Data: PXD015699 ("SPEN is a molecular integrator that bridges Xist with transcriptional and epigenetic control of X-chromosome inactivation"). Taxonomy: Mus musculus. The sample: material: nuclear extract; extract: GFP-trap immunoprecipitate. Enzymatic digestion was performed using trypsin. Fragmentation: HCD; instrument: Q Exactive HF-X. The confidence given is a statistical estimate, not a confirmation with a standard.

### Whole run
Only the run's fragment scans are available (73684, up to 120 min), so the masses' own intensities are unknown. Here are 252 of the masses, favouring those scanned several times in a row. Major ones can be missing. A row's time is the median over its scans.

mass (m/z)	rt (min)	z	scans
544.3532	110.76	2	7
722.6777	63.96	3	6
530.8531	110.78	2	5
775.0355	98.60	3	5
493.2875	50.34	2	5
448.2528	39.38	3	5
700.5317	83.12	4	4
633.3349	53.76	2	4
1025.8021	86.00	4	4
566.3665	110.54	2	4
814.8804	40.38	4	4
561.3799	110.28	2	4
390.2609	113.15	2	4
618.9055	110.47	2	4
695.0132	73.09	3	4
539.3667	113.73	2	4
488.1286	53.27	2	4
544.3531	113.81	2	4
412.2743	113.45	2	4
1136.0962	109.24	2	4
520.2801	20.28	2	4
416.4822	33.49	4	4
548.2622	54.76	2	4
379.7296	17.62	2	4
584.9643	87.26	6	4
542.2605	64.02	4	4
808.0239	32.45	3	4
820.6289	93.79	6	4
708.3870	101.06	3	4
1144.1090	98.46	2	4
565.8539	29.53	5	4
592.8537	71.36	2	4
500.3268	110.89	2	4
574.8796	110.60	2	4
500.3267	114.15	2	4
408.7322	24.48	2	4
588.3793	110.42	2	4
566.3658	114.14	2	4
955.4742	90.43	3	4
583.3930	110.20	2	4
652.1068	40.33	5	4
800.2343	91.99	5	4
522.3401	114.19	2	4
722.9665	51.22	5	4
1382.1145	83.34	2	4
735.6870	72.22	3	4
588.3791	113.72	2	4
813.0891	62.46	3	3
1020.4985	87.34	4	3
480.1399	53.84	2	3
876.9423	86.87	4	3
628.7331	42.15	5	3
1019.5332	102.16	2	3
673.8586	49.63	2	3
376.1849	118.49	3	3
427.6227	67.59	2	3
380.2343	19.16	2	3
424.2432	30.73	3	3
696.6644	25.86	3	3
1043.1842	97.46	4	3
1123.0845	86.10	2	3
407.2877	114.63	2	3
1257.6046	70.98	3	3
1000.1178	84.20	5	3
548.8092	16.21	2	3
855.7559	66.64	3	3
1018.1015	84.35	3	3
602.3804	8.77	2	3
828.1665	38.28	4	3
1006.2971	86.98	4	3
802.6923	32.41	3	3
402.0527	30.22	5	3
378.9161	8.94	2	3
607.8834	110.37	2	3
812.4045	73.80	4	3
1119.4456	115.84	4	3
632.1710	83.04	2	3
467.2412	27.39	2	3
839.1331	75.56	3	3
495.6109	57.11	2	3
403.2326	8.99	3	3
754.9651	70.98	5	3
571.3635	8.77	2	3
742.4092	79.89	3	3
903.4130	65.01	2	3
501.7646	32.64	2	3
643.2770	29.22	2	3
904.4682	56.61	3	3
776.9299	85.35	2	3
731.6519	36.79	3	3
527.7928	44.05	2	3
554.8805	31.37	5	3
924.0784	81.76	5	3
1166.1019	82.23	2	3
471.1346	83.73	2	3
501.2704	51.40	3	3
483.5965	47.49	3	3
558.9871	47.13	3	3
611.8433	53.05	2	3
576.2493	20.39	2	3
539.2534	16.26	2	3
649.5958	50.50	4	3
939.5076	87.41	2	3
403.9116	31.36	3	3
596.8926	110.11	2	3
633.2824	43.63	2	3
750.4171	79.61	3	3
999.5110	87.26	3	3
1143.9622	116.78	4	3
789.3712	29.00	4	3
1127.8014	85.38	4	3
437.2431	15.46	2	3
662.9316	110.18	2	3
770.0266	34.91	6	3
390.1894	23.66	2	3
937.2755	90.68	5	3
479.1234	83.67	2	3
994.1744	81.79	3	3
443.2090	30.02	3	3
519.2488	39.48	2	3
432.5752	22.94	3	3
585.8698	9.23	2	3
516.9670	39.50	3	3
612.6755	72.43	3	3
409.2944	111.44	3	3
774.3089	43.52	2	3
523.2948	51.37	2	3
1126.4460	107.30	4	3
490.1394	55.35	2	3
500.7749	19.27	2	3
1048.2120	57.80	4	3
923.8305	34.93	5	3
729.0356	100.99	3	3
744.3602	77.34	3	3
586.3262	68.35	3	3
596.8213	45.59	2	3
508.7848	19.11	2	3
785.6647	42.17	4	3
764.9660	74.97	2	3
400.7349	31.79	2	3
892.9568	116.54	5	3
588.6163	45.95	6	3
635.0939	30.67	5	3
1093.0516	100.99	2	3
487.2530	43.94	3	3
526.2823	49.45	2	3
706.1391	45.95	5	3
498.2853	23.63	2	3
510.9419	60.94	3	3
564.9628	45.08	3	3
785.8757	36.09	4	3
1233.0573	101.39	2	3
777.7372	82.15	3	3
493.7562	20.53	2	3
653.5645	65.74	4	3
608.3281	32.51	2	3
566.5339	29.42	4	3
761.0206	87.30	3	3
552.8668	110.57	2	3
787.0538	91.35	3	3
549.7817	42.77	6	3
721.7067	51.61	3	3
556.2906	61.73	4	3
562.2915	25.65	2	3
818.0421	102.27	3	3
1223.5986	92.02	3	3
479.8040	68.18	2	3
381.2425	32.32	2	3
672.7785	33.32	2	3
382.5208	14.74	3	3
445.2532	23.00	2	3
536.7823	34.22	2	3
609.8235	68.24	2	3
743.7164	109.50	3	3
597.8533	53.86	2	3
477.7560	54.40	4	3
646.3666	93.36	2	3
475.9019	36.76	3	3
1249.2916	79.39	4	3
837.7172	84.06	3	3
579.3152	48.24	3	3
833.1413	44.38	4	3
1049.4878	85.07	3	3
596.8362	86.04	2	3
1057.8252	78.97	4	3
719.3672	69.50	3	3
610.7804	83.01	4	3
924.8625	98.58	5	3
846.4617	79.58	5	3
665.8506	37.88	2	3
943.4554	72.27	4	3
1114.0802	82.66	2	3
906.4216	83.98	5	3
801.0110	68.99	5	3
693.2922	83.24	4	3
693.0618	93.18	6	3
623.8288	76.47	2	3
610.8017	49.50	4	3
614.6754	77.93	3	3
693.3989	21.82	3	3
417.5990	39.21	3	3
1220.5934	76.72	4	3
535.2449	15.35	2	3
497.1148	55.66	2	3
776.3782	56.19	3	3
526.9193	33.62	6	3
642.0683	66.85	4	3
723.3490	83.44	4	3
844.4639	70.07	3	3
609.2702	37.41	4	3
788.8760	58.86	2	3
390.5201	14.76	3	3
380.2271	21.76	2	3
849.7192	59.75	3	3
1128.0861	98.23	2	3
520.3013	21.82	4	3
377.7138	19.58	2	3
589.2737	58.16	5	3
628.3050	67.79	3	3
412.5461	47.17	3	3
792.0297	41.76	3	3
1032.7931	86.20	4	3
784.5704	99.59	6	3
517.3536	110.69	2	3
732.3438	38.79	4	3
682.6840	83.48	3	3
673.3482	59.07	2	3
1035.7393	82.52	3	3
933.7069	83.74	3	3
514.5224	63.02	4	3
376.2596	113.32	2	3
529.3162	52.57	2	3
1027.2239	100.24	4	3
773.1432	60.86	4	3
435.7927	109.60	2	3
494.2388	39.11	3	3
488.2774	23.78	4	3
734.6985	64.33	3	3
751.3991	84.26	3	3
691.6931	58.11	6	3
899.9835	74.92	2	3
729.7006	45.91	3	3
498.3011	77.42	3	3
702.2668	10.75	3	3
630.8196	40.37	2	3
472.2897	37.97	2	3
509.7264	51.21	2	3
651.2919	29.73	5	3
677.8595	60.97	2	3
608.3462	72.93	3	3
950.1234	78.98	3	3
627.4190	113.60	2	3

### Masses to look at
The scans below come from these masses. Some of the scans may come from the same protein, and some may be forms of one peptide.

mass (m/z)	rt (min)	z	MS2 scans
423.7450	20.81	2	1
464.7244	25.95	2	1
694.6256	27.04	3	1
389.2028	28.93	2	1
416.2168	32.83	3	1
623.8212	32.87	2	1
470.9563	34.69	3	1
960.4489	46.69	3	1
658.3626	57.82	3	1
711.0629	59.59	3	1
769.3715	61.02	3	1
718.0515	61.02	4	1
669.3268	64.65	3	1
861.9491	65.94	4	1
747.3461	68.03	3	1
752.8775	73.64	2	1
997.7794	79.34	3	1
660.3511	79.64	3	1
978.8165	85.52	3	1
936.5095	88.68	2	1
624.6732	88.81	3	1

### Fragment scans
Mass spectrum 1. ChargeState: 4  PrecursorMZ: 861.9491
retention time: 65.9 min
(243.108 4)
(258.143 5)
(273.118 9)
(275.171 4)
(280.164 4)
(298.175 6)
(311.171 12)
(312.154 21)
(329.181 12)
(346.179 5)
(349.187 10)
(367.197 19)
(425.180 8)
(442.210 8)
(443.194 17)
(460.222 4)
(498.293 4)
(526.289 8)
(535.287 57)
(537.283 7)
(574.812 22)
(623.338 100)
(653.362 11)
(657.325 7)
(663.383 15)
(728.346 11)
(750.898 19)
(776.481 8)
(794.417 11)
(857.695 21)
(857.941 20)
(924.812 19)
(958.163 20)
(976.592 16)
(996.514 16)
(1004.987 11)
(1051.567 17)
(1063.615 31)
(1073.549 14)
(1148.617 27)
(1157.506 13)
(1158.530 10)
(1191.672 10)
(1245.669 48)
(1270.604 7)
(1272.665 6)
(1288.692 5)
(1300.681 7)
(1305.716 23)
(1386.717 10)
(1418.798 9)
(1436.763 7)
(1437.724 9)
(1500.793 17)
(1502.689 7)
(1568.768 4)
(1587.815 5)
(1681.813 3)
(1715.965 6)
Matched peaks: y2 275.17, y4 535.29, y5 663.38, y9 1063.62, y10 1191.67, y11 1305.72, y11^2 653.36, y12 1418.80, y15 1715.97, y23^2 1300.68, y26^3 958.16, b3 329.18, b4 460.22, y2-NH3 258.14, y11-NH3 1288.69, b3-H2O 311.17, b3-NH3 312.15, b4-H2O 442.21, b4-NH3 443.19, b6-NH3 657.33, b14-NH3^2 728.35, b19-H2O^2 1004.99, parent-NH3^4 857.70, internal-NQ 243.11, internal-TGN 273.12, internal-PSL-H2O 280.16, internal-PSL 298.18, internal-TML 346.18, parent-NH3^4 M+1 857.94
Match: QVTMLTGNGGGWNREQPSLLNQSLSLKPYQK
Posterior probability: 90%
Other contenders: none in contention
From: SWI/SNF-related matrix-associated actin-dependent regulator of chromatin subfamily A containing DEAD/H box 1 (Smarcad1, Q04692)

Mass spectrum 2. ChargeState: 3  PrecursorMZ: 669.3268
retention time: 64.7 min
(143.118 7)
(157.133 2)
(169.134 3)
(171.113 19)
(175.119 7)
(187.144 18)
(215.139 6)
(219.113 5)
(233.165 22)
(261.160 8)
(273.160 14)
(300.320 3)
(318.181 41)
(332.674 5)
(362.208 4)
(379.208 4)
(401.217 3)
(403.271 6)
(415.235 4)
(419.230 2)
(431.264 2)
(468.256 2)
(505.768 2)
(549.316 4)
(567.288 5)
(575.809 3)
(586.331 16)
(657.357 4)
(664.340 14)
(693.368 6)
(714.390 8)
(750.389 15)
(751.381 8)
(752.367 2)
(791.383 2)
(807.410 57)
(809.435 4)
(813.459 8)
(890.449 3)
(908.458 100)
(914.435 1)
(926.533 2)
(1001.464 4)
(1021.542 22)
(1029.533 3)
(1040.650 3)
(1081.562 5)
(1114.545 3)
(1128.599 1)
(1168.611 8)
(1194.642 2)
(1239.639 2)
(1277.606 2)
Matched peaks: y1 175.12, y5 567.29, y6 664.34, y6^2 332.67, y7 751.38, y8 914.44, y9 1001.46, y10 1114.55, y11 1277.61, b2 215.14, b3 362.21, a2 187.14
Match: TLFTEHYLSYSPGSFTR
Posterior probability: 99%
Other contenders: none in contention
From: Protein FAM83D (Fam83d, Q9D7I8)
Probable co-eluting peptide: VAFITGGGSGIGFR, charge 2, m/z 669.86; its peaks: b2 171.11, b3 318.18, y3 379.21, b4 431.26, y5 549.32, y7 693.37, y8 750.39, y9 807.41, y10 908.46, y11 1021.54, y12 1168.61, y13 1239.64

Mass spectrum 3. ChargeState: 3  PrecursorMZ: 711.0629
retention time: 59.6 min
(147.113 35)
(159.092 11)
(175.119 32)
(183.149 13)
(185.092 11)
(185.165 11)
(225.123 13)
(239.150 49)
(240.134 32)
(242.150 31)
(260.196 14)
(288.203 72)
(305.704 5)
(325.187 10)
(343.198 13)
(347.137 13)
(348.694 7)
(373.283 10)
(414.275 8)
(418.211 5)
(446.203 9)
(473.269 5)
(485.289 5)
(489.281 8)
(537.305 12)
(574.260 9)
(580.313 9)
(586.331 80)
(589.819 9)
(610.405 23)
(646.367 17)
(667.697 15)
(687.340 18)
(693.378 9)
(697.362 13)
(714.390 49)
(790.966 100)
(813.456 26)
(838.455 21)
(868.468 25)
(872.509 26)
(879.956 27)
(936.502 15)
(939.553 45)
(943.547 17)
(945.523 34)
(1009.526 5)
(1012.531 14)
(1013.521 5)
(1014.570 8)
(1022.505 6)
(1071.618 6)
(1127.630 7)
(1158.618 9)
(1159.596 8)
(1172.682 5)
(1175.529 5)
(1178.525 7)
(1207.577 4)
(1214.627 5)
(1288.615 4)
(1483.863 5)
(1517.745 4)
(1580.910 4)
Matched peaks: y1 147.11, y2 260.20, y3 373.28, y10 1158.62, y14^2 838.46, y16^2 945.52, b2 242.15, b3 343.20, b15^2 879.96, b16^2 936.50, b2-NH3 225.12, b3-H2O 325.19, b6-NH3^2 348.69, internal-RSDS 446.20
Match: LQTLKELFPQRSDSDLLK
Posterior probability: 90%
Other contenders: none in contention
From: SWI/SNF-related matrix-associated actin-dependent regulator of chromatin subfamily A containing DEAD/H box 1 (Smarcad1, Q04692)

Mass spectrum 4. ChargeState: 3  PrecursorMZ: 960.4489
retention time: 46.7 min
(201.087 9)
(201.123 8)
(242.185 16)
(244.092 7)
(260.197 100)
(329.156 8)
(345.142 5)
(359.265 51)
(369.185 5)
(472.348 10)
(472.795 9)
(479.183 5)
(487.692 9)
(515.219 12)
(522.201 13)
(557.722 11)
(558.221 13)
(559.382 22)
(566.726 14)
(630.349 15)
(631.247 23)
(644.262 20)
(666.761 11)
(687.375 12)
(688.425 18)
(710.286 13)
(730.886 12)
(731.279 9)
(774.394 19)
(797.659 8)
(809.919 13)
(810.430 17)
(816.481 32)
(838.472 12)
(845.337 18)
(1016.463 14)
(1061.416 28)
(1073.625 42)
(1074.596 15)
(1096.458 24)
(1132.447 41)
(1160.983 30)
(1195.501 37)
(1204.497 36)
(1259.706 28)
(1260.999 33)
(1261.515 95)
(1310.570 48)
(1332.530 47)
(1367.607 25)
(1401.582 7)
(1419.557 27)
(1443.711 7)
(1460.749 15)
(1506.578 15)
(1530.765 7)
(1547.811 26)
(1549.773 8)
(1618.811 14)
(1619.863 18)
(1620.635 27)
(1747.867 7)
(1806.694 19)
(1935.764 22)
Matched peaks: y2 260.20, y3 359.27, y4 472.35, y5 559.38, y6 688.43, y7 816.48, y8^2 472.80, y9 1073.63, y10 1259.71, y10^2 630.35, y11^2 687.38, y12 1460.75, y12^2 730.89, y13 1547.81, y13^2 774.39, y14^2 809.92, y15 1747.87, b3 329.16, b5 515.22, b6 644.26, b8 845.34, b9^2 487.69, b10 1061.42, b11 1132.45, b11^2 566.73, b12^2 631.25, b13 1332.53, b13^2 666.76, b14 1419.56, b14^2 710.29, b15 1506.58, b16 1620.64, b17 1806.69, b18 1935.76, b20^2 1096.46, b21^2 1160.98, b22^2 1204.50, b24^2 1310.57, y2-H2O 242.19, y13-NH3 1530.77, b9-NH3^2 479.18, b10-H2O^2 522.20, b11-H2O^2 557.72, b11-NH3^2 558.22, b22-H2O^2 1195.50, internal-AE 201.09, internal-SI 201.12, internal-NE 244.09, internal-QES 345.14
Match: GDRGEESNESAEASSNWEKQESIVLK
Posterior probability: 99%
Other contenders: none in contention
From: SWI/SNF-related matrix-associated actin-dependent regulator of chromatin subfamily A containing DEAD/H box 1 (Smarcad1, Q04692)

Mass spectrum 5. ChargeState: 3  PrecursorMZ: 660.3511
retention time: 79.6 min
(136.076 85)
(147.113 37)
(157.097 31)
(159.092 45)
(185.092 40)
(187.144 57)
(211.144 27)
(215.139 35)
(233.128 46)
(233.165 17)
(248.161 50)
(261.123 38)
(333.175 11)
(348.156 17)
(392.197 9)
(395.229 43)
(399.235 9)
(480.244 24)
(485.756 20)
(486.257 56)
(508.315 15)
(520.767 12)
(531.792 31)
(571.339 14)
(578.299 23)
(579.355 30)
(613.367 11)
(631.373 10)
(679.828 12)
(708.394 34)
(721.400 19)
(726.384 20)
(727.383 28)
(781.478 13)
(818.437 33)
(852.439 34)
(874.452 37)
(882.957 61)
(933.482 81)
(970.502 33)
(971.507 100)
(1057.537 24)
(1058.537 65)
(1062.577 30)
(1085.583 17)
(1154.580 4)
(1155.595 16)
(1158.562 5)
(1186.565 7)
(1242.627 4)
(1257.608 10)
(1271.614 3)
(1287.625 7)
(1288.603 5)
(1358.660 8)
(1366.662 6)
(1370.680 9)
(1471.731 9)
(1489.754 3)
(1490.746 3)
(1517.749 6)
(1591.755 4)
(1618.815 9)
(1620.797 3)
Matched peaks: y1 147.11, y2 248.16, y3 395.23, y4 508.32, y5 579.36, y6 708.39, y13^2 818.44, y14^2 882.96, y15^2 933.48, b2 215.14, b5 613.37, b9 1085.58, b12 1471.73, y14-NH3^2 874.45, a2 187.14, internal-ELR 399.24, immonium W 159.09
Match: ITELRPFNNWEALFTK
Posterior probability: 99%
Other contenders: none in contention
From: SWI/SNF-related matrix-associated actin-dependent regulator of chromatin subfamily A containing DEAD/H box 1 (Smarcad1, Q04692)

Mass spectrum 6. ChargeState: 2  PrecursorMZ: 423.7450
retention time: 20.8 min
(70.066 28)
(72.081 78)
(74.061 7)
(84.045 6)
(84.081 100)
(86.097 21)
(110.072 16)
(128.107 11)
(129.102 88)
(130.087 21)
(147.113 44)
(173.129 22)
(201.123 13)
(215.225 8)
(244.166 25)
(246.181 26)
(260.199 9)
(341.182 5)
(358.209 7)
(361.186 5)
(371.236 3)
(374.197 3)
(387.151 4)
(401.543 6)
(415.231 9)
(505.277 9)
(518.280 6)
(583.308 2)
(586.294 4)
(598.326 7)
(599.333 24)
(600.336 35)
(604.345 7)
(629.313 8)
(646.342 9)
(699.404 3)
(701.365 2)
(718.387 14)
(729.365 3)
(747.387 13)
Matched peaks: y1 147.11, y2 244.17, y3 358.21, y4 505.28, y5 604.35, y6 718.39, y1-H2O 129.10, y1-NH3 130.09, y3-NH3 341.18, y6-NH3 701.37, b5-NH3 586.29, parent-NH3^2 415.23, internal-NVF 361.19, immonium P 70.07, immonium V 72.08, immonium K-NH3 84.08
Match: KNVFNPK
Posterior probability: 99%
Other contenders: none in contention
From: SWI/SNF-related matrix-associated actin-dependent regulator of chromatin subfamily A containing DEAD/H box 1 (Smarcad1, Q04692)

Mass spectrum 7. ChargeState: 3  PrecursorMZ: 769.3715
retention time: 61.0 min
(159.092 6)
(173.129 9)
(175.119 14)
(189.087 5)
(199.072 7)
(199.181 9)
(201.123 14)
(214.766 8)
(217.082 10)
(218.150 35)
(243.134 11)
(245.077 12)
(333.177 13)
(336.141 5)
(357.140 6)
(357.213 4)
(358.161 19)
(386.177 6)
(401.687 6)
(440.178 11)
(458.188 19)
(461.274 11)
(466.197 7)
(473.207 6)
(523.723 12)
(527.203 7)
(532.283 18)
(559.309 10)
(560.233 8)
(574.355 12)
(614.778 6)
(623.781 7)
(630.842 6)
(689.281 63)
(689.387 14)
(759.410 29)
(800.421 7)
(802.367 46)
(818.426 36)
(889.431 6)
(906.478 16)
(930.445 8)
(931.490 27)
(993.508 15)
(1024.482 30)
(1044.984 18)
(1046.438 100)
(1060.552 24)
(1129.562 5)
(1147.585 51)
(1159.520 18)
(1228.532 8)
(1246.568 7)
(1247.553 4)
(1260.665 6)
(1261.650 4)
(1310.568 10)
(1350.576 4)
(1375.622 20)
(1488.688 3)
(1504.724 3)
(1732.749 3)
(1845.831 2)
Matched peaks: y2 218.15, y3 333.18, y4 461.27, y5 574.36, y6 689.39, y7 818.43, y9 1060.55, y10 1147.59, y11 1260.67, y11^2 630.84, y13 1504.72, b3 386.18, b4 473.21, b6 689.28, b7 802.37, b7^2 401.69, b9 1046.44, b9^2 523.72, b10 1159.52, b11 1246.57, b11^2 623.78, b13 1488.69, b15 1732.75, b16 1845.83, b18^2 1044.98, y2-NH3 201.12, y7-H2O 800.42, y10-H2O 1129.56, b6-H2O^2 336.14, b11-H2O 1228.53, b11-H2O^2 614.78, internal-SE-CO 189.09, internal-SE-H2O 199.07, internal-SE 217.08, internal-EL 243.13, internal-ED 245.08, internal-DLK 357.21, internal-LED 358.16
Match: RNDSSELEDLSELEDLKDAK
Posterior probability: 99%
Other contenders: none in contention
From: SWI/SNF-related matrix-associated actin-dependent regulator of chromatin subfamily A containing DEAD/H box 1 (Smarcad1, Q04692)

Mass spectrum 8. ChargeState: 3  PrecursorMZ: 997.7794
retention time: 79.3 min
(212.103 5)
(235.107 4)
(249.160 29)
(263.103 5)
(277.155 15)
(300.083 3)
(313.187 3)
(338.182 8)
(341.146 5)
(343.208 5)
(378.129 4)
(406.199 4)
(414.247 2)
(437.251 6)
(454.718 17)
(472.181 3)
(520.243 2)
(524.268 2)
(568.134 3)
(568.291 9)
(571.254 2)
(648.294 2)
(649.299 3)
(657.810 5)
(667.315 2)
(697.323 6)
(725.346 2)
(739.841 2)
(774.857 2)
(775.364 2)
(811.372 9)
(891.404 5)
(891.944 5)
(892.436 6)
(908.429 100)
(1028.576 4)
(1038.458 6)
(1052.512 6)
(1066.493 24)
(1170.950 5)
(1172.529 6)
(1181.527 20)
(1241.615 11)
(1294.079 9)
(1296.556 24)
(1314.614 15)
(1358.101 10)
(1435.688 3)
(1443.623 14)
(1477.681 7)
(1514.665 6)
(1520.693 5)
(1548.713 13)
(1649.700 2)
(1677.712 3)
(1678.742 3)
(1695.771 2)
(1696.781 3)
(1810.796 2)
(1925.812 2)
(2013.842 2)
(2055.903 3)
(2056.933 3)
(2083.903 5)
Matched peaks: y2 338.18, y3 437.25, y4 568.29, y5 697.32, y6 811.37, y7 908.43, y7^2 454.72, y9 1066.49, y10 1181.53, y11 1296.56, y12 1443.62, y13 1514.67, y14 1677.71, y19^2 1172.53, y22^2 1358.10, b2 277.16, b3 406.20, b4 520.24, b5 648.29, b8 1052.51, b10 1314.61, b10^2 657.81, b11 1477.68, b12 1548.71, b12^2 774.86, b13 1695.77, b14 1810.80, b15 1925.81, b17 2083.90, y7-NH3 891.40, b10-NH3^2 649.30, b13-NH3 1678.74, a2 249.16, a17 2055.90, internal-PN 212.10, internal-YA 235.11, internal-FD 263.10, internal-PNE 341.15, internal-FDD 378.13, internal-PNEMV 571.25, b12^2 M+1 775.36, b13 M+1 1696.78
Match: YLENQTFRFDYAFDDSAPNEMVYR
Posterior probability: 99%
Other contenders: none in contention
From: Kinesin-like protein KIF2A (Kif2a, P28740)

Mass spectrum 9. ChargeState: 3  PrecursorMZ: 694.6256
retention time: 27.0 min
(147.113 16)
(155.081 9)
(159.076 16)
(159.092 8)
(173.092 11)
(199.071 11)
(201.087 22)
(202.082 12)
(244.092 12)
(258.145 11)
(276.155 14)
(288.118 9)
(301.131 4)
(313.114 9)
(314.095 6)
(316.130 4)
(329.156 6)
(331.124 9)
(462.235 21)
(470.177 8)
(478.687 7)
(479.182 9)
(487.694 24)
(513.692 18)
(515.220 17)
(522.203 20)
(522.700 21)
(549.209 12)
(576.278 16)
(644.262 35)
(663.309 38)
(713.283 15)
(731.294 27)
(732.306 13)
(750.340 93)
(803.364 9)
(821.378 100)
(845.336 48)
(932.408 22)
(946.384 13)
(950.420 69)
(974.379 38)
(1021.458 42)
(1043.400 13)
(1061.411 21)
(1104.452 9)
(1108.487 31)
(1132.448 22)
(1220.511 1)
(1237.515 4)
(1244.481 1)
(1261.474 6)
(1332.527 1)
Compared with scan 4, this peptide measures about 797.47 Da lighter. The peaks in common include scan 4's b3, b5, b6, b8, b9^2, b10, b11 and b13. Moved by the same mass: scan 4's y9 to 276.16 (y2 here), y10 to 462.24 (y3 here), y13 to 750.34 (y6 here).
Matched peaks: y1 147.11, y2 276.16, y3 462.24, y4 576.28, y5 663.31, y6 750.34, y7 821.38, y8 950.42, y9 1021.46, y10 1108.49, b3 329.16, b5 515.22, b6 644.26, b7 731.29, b8 845.34, b9 974.38, b9^2 487.69, b10 1061.41, b11 1132.45, b13 1332.53, y2-H2O 258.15, y7-H2O 803.36, y8-H2O 932.41, y11-NH3 1220.51, b7-H2O 713.28, b9-H2O^2 478.69, b9-NH3^2 479.18, b10-H2O 1043.40, b10-H2O^2 522.20, b10-NH3^2 522.70, a9 946.38, a11 1104.45, internal-SA 159.08, internal-AE-CO 173.09, internal-AE 201.09, internal-SN 202.08, internal-NE 244.09, internal-ESA 288.12, internal-NW 301.13, internal-ESN-H2O 313.11, internal-WE 316.13, internal-ESN 331.12, immonium W 159.09
Match: GDRGEESNESAEASSNWEK
Posterior probability: 99%
Other contenders: none in contention
From: SWI/SNF-related matrix-associated actin-dependent regulator of chromatin subfamily A containing DEAD/H box 1 (Smarcad1, Q04692)

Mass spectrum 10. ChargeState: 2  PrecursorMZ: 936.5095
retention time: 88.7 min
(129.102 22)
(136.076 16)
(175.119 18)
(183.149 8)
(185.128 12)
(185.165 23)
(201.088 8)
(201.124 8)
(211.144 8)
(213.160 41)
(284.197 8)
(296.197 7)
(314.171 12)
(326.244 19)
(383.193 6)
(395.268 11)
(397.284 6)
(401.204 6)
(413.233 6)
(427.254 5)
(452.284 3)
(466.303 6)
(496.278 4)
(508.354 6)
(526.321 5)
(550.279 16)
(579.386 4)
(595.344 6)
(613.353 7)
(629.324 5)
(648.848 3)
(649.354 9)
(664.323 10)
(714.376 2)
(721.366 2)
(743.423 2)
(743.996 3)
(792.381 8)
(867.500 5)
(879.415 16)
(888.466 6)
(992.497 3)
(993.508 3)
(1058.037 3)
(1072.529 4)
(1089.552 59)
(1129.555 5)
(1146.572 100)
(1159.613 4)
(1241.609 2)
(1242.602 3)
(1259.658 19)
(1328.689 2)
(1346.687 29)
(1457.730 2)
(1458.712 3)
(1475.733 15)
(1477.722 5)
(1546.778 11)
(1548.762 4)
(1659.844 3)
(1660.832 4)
Matched peaks: y1 175.12, y4 550.28, y5 664.32, y6 792.38, y7 879.42, y8 992.50, y9 1089.55, y10 1146.57, y11 1259.66, y12 1346.69, y13 1475.73, y14 1546.78, y15 1659.84, b2 213.16, b3 326.24, b4 397.28, b5 526.32, b6 613.35, y9-NH3 1072.53, y10-NH3 1129.56, y12-H2O 1328.69, y13-H2O 1457.73, y13-NH3 1458.71, b6-H2O 595.34, a2 185.17, internal-PL-CO 183.15, internal-LA 185.13, internal-AE 201.09, internal-SL 201.12, internal-PL 211.14, internal-VLA 284.20, internal-LAE 314.17, internal-LAES 401.20, y8 M+1 993.51
Match: LVLAESLGPLSQNPFMR
Posterior probability: 99%
Other contenders: none in contention
From: Taperin (Tprn, A2AI08)

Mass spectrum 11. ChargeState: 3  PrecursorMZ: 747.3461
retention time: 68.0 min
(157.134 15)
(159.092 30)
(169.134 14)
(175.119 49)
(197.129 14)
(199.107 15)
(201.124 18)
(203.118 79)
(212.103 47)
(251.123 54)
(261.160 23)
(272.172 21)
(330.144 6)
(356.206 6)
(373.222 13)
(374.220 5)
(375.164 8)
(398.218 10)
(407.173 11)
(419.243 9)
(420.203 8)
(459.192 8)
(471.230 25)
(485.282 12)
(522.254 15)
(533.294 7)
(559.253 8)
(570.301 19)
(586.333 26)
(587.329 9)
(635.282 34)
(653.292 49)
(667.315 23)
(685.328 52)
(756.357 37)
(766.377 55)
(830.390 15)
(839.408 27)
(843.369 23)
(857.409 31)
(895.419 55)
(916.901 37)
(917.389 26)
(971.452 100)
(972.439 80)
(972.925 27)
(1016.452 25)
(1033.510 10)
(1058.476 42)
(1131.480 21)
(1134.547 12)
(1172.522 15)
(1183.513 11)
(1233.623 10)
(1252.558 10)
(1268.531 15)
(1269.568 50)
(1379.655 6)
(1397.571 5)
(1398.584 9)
Matched peaks: y1 175.12, y3 419.24, y4 522.25, y5 653.29, y6 766.38, y7 895.42, y8 1058.48, y9 1172.52, y10 1269.57, y10^2 635.28, b3 356.21, b4 471.23, b5 570.30, b6 685.33, b7 756.36, b8 857.41, b9 971.45, y10-NH3 1252.56, b6-H2O 667.32, b8-H2O 839.41, b8-H2O^2 420.20, internal-NP 212.10, internal-PNY 375.16
Match: RAQDVDATNPNYEIMCMIR
Posterior probability: 99%
Other contenders: none in contention
From: Kinesin-like protein KIF2A (Kif2a, P28740)

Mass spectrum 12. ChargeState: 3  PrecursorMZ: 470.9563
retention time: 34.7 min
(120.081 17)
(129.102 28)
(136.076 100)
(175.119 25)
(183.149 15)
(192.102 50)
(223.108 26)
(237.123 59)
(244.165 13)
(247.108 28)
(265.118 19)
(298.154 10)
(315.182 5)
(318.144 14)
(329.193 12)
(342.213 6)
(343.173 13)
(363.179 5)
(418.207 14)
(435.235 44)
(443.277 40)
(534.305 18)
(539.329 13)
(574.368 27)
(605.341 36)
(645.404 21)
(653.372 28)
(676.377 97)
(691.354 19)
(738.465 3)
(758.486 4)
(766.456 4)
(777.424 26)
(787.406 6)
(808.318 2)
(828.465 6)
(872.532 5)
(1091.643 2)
Matched peaks: y5 574.37, y6 645.40, y7 758.49, y8 872.53, b3 329.19, b5 539.33, b6 653.37, b7 766.46, y1-H2O 129.10, a7 738.47
Match: RATPINLASAIRK
Posterior probability: 90%
Other contenders: none in contention
From: RNA polymerase II elongation factor ELL (Ell, O08856)
Probable co-eluting peptide: YTAAVPYR, charge 2, m/z 470.75; its peaks: y1 175.12, b2 265.12, y3 435.24, y4 534.31, y5 605.34, y6 676.38, y7 777.42

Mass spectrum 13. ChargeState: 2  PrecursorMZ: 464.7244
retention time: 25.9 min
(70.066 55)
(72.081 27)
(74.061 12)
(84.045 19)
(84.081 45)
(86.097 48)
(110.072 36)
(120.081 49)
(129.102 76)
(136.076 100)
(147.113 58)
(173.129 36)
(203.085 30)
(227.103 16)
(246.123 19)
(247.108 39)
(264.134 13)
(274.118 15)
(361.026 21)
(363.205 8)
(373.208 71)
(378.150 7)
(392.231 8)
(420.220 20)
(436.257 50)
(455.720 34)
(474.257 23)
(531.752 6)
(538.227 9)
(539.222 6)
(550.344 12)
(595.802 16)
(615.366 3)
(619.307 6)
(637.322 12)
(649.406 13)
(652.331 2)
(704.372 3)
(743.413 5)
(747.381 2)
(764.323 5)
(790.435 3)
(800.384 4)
Matched peaks: y1 147.11, y3 373.21, y4 474.26, y5 637.32, y6 800.38, y1-H2O 129.10, y5-H2O 619.31, b2-H2O 274.12, b4-H2O 538.23, b6-H2O 764.32, a2 264.13, parent-H2O^2 455.72, immonium P 70.07, immonium T 74.06, immonium E-H2O 84.05, immonium K-NH3 84.08, immonium Y 136.08
Match: QYYTPEK
Posterior probability: 99%
Other contenders: none in contention
From: SWI/SNF-related matrix-associated actin-dependent regulator of chromatin subfamily A containing DEAD/H box 1 (Smarcad1, Q04692)

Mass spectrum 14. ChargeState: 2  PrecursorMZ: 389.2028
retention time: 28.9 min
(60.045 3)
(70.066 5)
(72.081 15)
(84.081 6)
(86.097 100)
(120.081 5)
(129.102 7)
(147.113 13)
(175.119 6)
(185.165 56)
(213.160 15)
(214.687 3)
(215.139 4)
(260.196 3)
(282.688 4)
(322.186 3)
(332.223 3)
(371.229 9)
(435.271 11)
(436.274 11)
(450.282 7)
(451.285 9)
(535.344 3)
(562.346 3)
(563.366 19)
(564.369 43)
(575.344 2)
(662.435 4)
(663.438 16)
Matched peaks: y1 147.11, y2 260.20, y5 575.34, y1-H2O 129.10, a1 60.05, immonium K-NH3 84.08, immonium L/I 86.10
Match: SDSDLLK
Posterior probability: 95%
Other contenders: none in contention
From: SWI/SNF-related matrix-associated actin-dependent regulator of chromatin subfamily A containing DEAD/H box 1 (Smarcad1, Q04692)

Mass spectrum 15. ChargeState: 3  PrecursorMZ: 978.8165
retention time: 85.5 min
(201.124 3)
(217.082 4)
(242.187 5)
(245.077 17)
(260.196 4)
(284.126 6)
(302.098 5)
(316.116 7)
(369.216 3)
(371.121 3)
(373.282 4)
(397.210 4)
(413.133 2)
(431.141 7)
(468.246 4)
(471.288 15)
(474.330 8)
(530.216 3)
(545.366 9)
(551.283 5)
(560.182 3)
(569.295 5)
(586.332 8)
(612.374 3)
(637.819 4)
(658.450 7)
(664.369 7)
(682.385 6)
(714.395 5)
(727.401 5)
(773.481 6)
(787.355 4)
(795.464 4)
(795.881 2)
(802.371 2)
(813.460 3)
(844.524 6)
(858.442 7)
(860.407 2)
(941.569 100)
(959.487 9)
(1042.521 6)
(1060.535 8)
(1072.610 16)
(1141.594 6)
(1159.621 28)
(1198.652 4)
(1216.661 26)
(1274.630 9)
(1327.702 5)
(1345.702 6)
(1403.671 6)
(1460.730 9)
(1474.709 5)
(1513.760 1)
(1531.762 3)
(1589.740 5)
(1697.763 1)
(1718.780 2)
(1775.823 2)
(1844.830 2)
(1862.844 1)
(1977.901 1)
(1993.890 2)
Matched peaks: y2 260.20, y3 373.28, y4 474.33, y5 545.37, y6 658.45, y7 773.48, y8 844.52, y9 941.57, y9^2 471.29, y10 1072.61, y12 1216.66, y13 1345.70, y14 1460.73, y15 1531.76, b2 242.19, b5 612.37, b6 727.40, b7 858.44, b8 959.49, b9 1060.54, b11 1274.63, b11^2 637.82, b12 1403.67, b13 1474.71, b14 1589.74, b15 1718.78, b16 1775.82, b17 1862.84, b18 1993.89, y12-H2O 1198.65, y13-H2O 1327.70, y15-H2O 1513.76, b9-H2O 1042.52, b10-H2O 1141.59, b17-H2O 1844.83, internal-TV 201.12, internal-DE-CO 217.08, internal-DE 245.08, internal-PAD 284.13, internal-DEG 302.10, internal-DEA 316.12, internal-PADI 397.21, internal-DEAD 431.14, internal-PADIA 468.25, internal-PADIAT 569.30
Match: LKLEQDMTTVDEADEGSMPADIATLLK
Posterior probability: 99%
Other contenders: none in contention
From: SWI/SNF-related matrix-associated actin-dependent regulator of chromatin subfamily A containing DEAD/H box 1 (Smarcad1, Q04692)

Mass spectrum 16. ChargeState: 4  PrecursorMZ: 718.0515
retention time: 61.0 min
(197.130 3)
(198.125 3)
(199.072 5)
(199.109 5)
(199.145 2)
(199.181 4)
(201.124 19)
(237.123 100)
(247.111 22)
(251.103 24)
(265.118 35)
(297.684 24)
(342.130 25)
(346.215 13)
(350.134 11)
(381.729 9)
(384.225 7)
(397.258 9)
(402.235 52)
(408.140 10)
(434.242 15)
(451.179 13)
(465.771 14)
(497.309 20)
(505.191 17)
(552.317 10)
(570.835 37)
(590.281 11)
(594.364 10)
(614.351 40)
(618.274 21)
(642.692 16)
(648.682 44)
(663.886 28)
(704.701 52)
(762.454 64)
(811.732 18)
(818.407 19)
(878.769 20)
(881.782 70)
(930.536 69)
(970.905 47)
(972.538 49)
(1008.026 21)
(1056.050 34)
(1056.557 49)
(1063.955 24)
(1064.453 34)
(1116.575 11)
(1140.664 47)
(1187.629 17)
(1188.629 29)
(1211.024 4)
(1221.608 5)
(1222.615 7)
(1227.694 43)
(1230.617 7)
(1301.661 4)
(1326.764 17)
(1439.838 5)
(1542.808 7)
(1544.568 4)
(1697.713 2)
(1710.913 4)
Matched peaks: y3 397.26, y6 818.41, y14 1697.71, y16^2 970.91, y18^2 1063.96, b2 265.12, b4 451.18, b2-H2O 247.11, a2 237.12, y18^2 M+1 1064.45
Match: TYADYESVNECME(-h2o)GVCKM(ox)YEEHLK
Posterior probability: 15%
Other contenders: TYADYESVNECM(ox)E(-h2o)GVCKMYEEHLK - 15%; TYADYESVNE(-h2o)CM(ox)EGVCKMYEEHLK - 10%; other - 60%
The doubt is over which residue is modified.
From: Enhancer of rudimentary homolog (Erh, P84089), if the peptide is right

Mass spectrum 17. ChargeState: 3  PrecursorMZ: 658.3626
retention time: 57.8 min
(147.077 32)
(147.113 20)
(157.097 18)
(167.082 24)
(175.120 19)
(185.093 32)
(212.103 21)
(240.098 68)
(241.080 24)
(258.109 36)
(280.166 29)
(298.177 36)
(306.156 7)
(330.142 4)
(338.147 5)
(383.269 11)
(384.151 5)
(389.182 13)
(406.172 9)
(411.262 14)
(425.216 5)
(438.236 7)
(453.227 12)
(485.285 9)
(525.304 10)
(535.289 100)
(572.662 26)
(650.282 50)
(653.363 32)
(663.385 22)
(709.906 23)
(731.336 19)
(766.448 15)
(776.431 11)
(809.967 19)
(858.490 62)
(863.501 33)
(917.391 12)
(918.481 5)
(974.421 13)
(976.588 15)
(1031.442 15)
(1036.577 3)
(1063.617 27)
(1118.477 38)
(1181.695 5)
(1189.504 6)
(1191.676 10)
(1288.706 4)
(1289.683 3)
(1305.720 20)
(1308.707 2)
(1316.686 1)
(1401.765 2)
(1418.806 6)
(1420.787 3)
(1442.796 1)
Against scan 1, the neutral mass is about 1471.70 Da lighter. Shared peaks include scan 1's y4, y5, y9, y10, y11, y11^2 and y12.
Matched peaks: y1 147.11, y3 438.24, y4 535.29, y5 663.39, y7 863.50, y8 976.59, y9 1063.62, y10 1191.68, y11 1305.72, y11^2 653.36, y12 1418.81, y12^2 709.91, y13^2 766.45, y14^2 809.97, y15^2 858.49, y15^3 572.66, b2 258.11, b2-H2O 240.10, b2-NH3 241.08, b13-H2O 1420.79, internal-PS-CO 157.10, internal-PS-H2O 167.08, internal-PS 185.09, internal-PSL-H2O 280.17, internal-PSL 298.18, internal-NQS 330.14, internal-PYQ 389.18, internal-PSLL 411.26, internal-PSLLN 525.30
Match: EQPSLLNQSLSLKPYQK
Posterior probability: 99%
Other contenders: none in contention
From: SWI/SNF-related matrix-associated actin-dependent regulator of chromatin subfamily A containing DEAD/H box 1 (Smarcad1, Q04692)
Probable co-eluting peptide: QASGGGEMFFMR, charge 2, m/z 659.29; its peaks: y1 175.12, y3 453.23, y5 731.34, y8 974.42, y9 1031.44, y10 1118.48

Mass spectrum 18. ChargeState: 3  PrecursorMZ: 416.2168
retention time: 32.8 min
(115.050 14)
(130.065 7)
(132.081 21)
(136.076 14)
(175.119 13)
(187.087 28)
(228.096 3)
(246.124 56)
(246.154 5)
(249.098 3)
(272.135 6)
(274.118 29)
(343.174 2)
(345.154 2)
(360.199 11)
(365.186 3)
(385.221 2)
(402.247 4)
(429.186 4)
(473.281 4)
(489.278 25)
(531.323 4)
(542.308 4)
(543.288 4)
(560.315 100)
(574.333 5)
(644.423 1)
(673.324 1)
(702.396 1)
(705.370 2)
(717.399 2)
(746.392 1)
Matched peaks: y1 175.12, y2 246.15, y3 360.20, y4 473.28, y5 574.33, y6 705.37, b3 429.19, y3-NH3 343.17, b2-H2O 274.12, immonium Y 136.08
Match: YQHLMTINAR
Posterior probability: 99%
Other contenders: none in contention
From: SWI/SNF-related matrix-associated actin-dependent regulator of chromatin subfamily A containing DEAD/H box 1 (Smarcad1, Q04692)
Probable co-eluting peptide: SWASINR, charge 2, m/z 417.22; its peaks: b3 345.15, y3 402.25, y4 489.28, y5 560.32, y6 746.39

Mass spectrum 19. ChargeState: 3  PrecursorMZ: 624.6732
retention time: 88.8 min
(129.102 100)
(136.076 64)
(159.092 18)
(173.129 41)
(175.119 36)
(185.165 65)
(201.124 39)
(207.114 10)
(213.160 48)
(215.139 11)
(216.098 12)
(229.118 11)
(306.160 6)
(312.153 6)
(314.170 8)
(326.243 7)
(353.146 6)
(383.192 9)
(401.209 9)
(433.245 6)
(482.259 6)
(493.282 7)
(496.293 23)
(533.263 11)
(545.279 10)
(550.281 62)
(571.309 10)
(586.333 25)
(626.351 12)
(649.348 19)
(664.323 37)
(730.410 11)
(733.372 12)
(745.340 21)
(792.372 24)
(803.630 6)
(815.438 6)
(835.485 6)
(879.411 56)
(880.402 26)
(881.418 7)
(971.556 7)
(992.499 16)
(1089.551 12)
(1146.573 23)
Same neutral mass as scan 10, at another charge and at about the same time. Shared peaks include scan 10's b3, y1, y4, y5, y7, y8, y9 and y10.
Matched peaks: y1 175.12, y2 306.16, y4 550.28, y5 664.32, y7 879.41, y8 992.50, y9 1089.55, y9^2 545.28, y10 1146.57, b2 213.16, b3 326.24, a2 185.17, internal-SL-CO 173.13, internal-SL 201.12, internal-SQ 216.10, internal-LAE 314.17
Match: LVLAESLGPLSQNPFMR
Posterior probability: 99%
Other contenders: none in contention
From: Taperin (Tprn, A2AI08)

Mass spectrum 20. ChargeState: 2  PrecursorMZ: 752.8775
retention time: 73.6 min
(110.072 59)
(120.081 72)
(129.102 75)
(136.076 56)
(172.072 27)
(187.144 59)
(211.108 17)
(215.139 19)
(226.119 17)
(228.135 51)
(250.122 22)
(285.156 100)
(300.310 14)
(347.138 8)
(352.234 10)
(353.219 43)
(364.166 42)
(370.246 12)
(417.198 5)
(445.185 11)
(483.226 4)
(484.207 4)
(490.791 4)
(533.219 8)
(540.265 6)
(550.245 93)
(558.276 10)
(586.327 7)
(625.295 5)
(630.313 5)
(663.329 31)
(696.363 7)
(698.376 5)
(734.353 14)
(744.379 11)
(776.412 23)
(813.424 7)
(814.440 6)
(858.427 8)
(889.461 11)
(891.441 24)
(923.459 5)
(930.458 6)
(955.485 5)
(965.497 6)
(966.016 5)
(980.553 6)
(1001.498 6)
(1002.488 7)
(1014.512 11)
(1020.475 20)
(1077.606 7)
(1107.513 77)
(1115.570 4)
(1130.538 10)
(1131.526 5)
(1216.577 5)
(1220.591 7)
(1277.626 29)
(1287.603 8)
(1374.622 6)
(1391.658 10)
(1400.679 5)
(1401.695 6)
Matched peaks: y2 250.12, y3 364.17, y4 550.25, y5 663.33, y6 776.41, y7 891.44, y8 1020.48, y9 1107.51, y10 1220.59, y11 1277.63, y12 1391.66, b2 228.14, b3 285.16, y1-H2O 129.10, y3-NH3 347.14, y4-NH3 533.22, y11-H2O^2 630.31, b2-NH3 211.11, internal-NG 172.07
Match: INGLSEDLIWNCK
Posterior probability: 99%
Other contenders: none in contention
From: SWI/SNF-related matrix-associated actin-dependent regulator of chromatin subfamily A containing DEAD/H box 1 (Smarcad1, Q04692)

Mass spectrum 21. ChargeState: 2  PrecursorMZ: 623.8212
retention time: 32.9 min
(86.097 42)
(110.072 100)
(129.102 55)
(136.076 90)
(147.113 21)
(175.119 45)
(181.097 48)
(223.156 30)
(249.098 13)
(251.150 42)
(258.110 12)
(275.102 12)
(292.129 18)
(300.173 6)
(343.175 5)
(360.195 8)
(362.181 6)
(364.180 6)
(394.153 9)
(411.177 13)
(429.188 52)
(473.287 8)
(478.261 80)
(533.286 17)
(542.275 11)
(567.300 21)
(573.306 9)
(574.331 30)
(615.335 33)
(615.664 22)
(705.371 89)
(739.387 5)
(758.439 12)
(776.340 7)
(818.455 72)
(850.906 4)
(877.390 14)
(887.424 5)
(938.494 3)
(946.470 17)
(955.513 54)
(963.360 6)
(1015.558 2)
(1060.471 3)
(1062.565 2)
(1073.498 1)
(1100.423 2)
The same neutral mass as scan 18, in a different charge state and at about the same time. Shared peaks include scan 18's b3, y1, y4, y5 and y6.
Matched peaks: y1 175.12, y4 473.29, y5 574.33, y6 705.37, y7 818.46, y8 955.51, y8^2 478.26, b2 292.13, b3 429.19, b4 542.28, y3-NH3 343.18, y8-NH3 938.49, y9-H2O^2 533.29, b2-NH3 275.10, b3-H2O 411.18, internal-HL-CO 223.16, internal-HL 251.15, immonium L/I 86.10, immonium H 110.07, immonium Y 136.08
Match: YQHLMTINAR
Posterior probability: 99%
Other contenders: none in contention
From: SWI/SNF-related matrix-associated actin-dependent regulator of chromatin subfamily A containing DEAD/H box 1 (Smarcad1, Q04692)

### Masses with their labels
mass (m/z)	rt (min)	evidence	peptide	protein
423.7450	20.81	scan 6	KNVFNPK	Smarcad1
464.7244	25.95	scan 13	QYYTPEK	Smarcad1
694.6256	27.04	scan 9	GDRGEESNESAEASSNWEK	Smarcad1
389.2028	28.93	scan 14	SDSDLLK	Smarcad1
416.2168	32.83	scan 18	YQHLMTINAR	Smarcad1
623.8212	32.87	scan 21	YQHLMTINAR	Smarcad1
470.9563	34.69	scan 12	RATPINLASAIRK	Ell
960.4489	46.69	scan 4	GDRGEESNESAEASSNWEKQESIVLK	Smarcad1
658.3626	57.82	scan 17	EQPSLLNQSLSLKPYQK	Smarcad1
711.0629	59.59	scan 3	LQTLKELFPQRSDSDLLK	Smarcad1
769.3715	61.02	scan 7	RNDSSELEDLSELEDLKDAK	Smarcad1
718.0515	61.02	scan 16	TYADYESVNECME(-h2o)GVCKM(ox)YEEHLK (only a guess)	Erh, if the peptide is right
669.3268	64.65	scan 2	TLFTEHYLSYSPGSFTR	Fam83d
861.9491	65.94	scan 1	QVTMLTGNGGGWNREQPSLLNQSLSLKPYQK	Smarcad1
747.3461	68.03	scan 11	RAQDVDATNPNYEIMCMIR	Kif2a
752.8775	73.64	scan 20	INGLSEDLIWNCK	Smarcad1
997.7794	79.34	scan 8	YLENQTFRFDYAFDDSAPNEMVYR	Kif2a
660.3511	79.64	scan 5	ITELRPFNNWEALFTK	Smarcad1
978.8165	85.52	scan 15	LKLEQDMTTVDEADEGSMPADIATLLK	Smarcad1
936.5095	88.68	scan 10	LVLAESLGPLSQNPFMR	Tprn
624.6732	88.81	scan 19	LVLAESLGPLSQNPFMR	Tprn

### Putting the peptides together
- Scans 1, 3, 4, 5, 6, 7, 9, 13, 14, 15, 17, 18, 20 and 21: 13 peptides of SWI/SNF-related matrix-associated actin-dependent regulator of chromatin subfamily A containing DEAD/H box 1 (Smarcad1, Q04692). These scans cover residues 141-178, 229-254, 341-347, 410-425, 429-441, 467-497, 636-645, 785-791 and 990-1016 of its 1021 residues.
- Scans 8 and 11: 2 peptides of Kinesin-like protein KIF2A (Kif2a, P28740). These scans cover residues 183-201 and 267-290 of its 705 residues.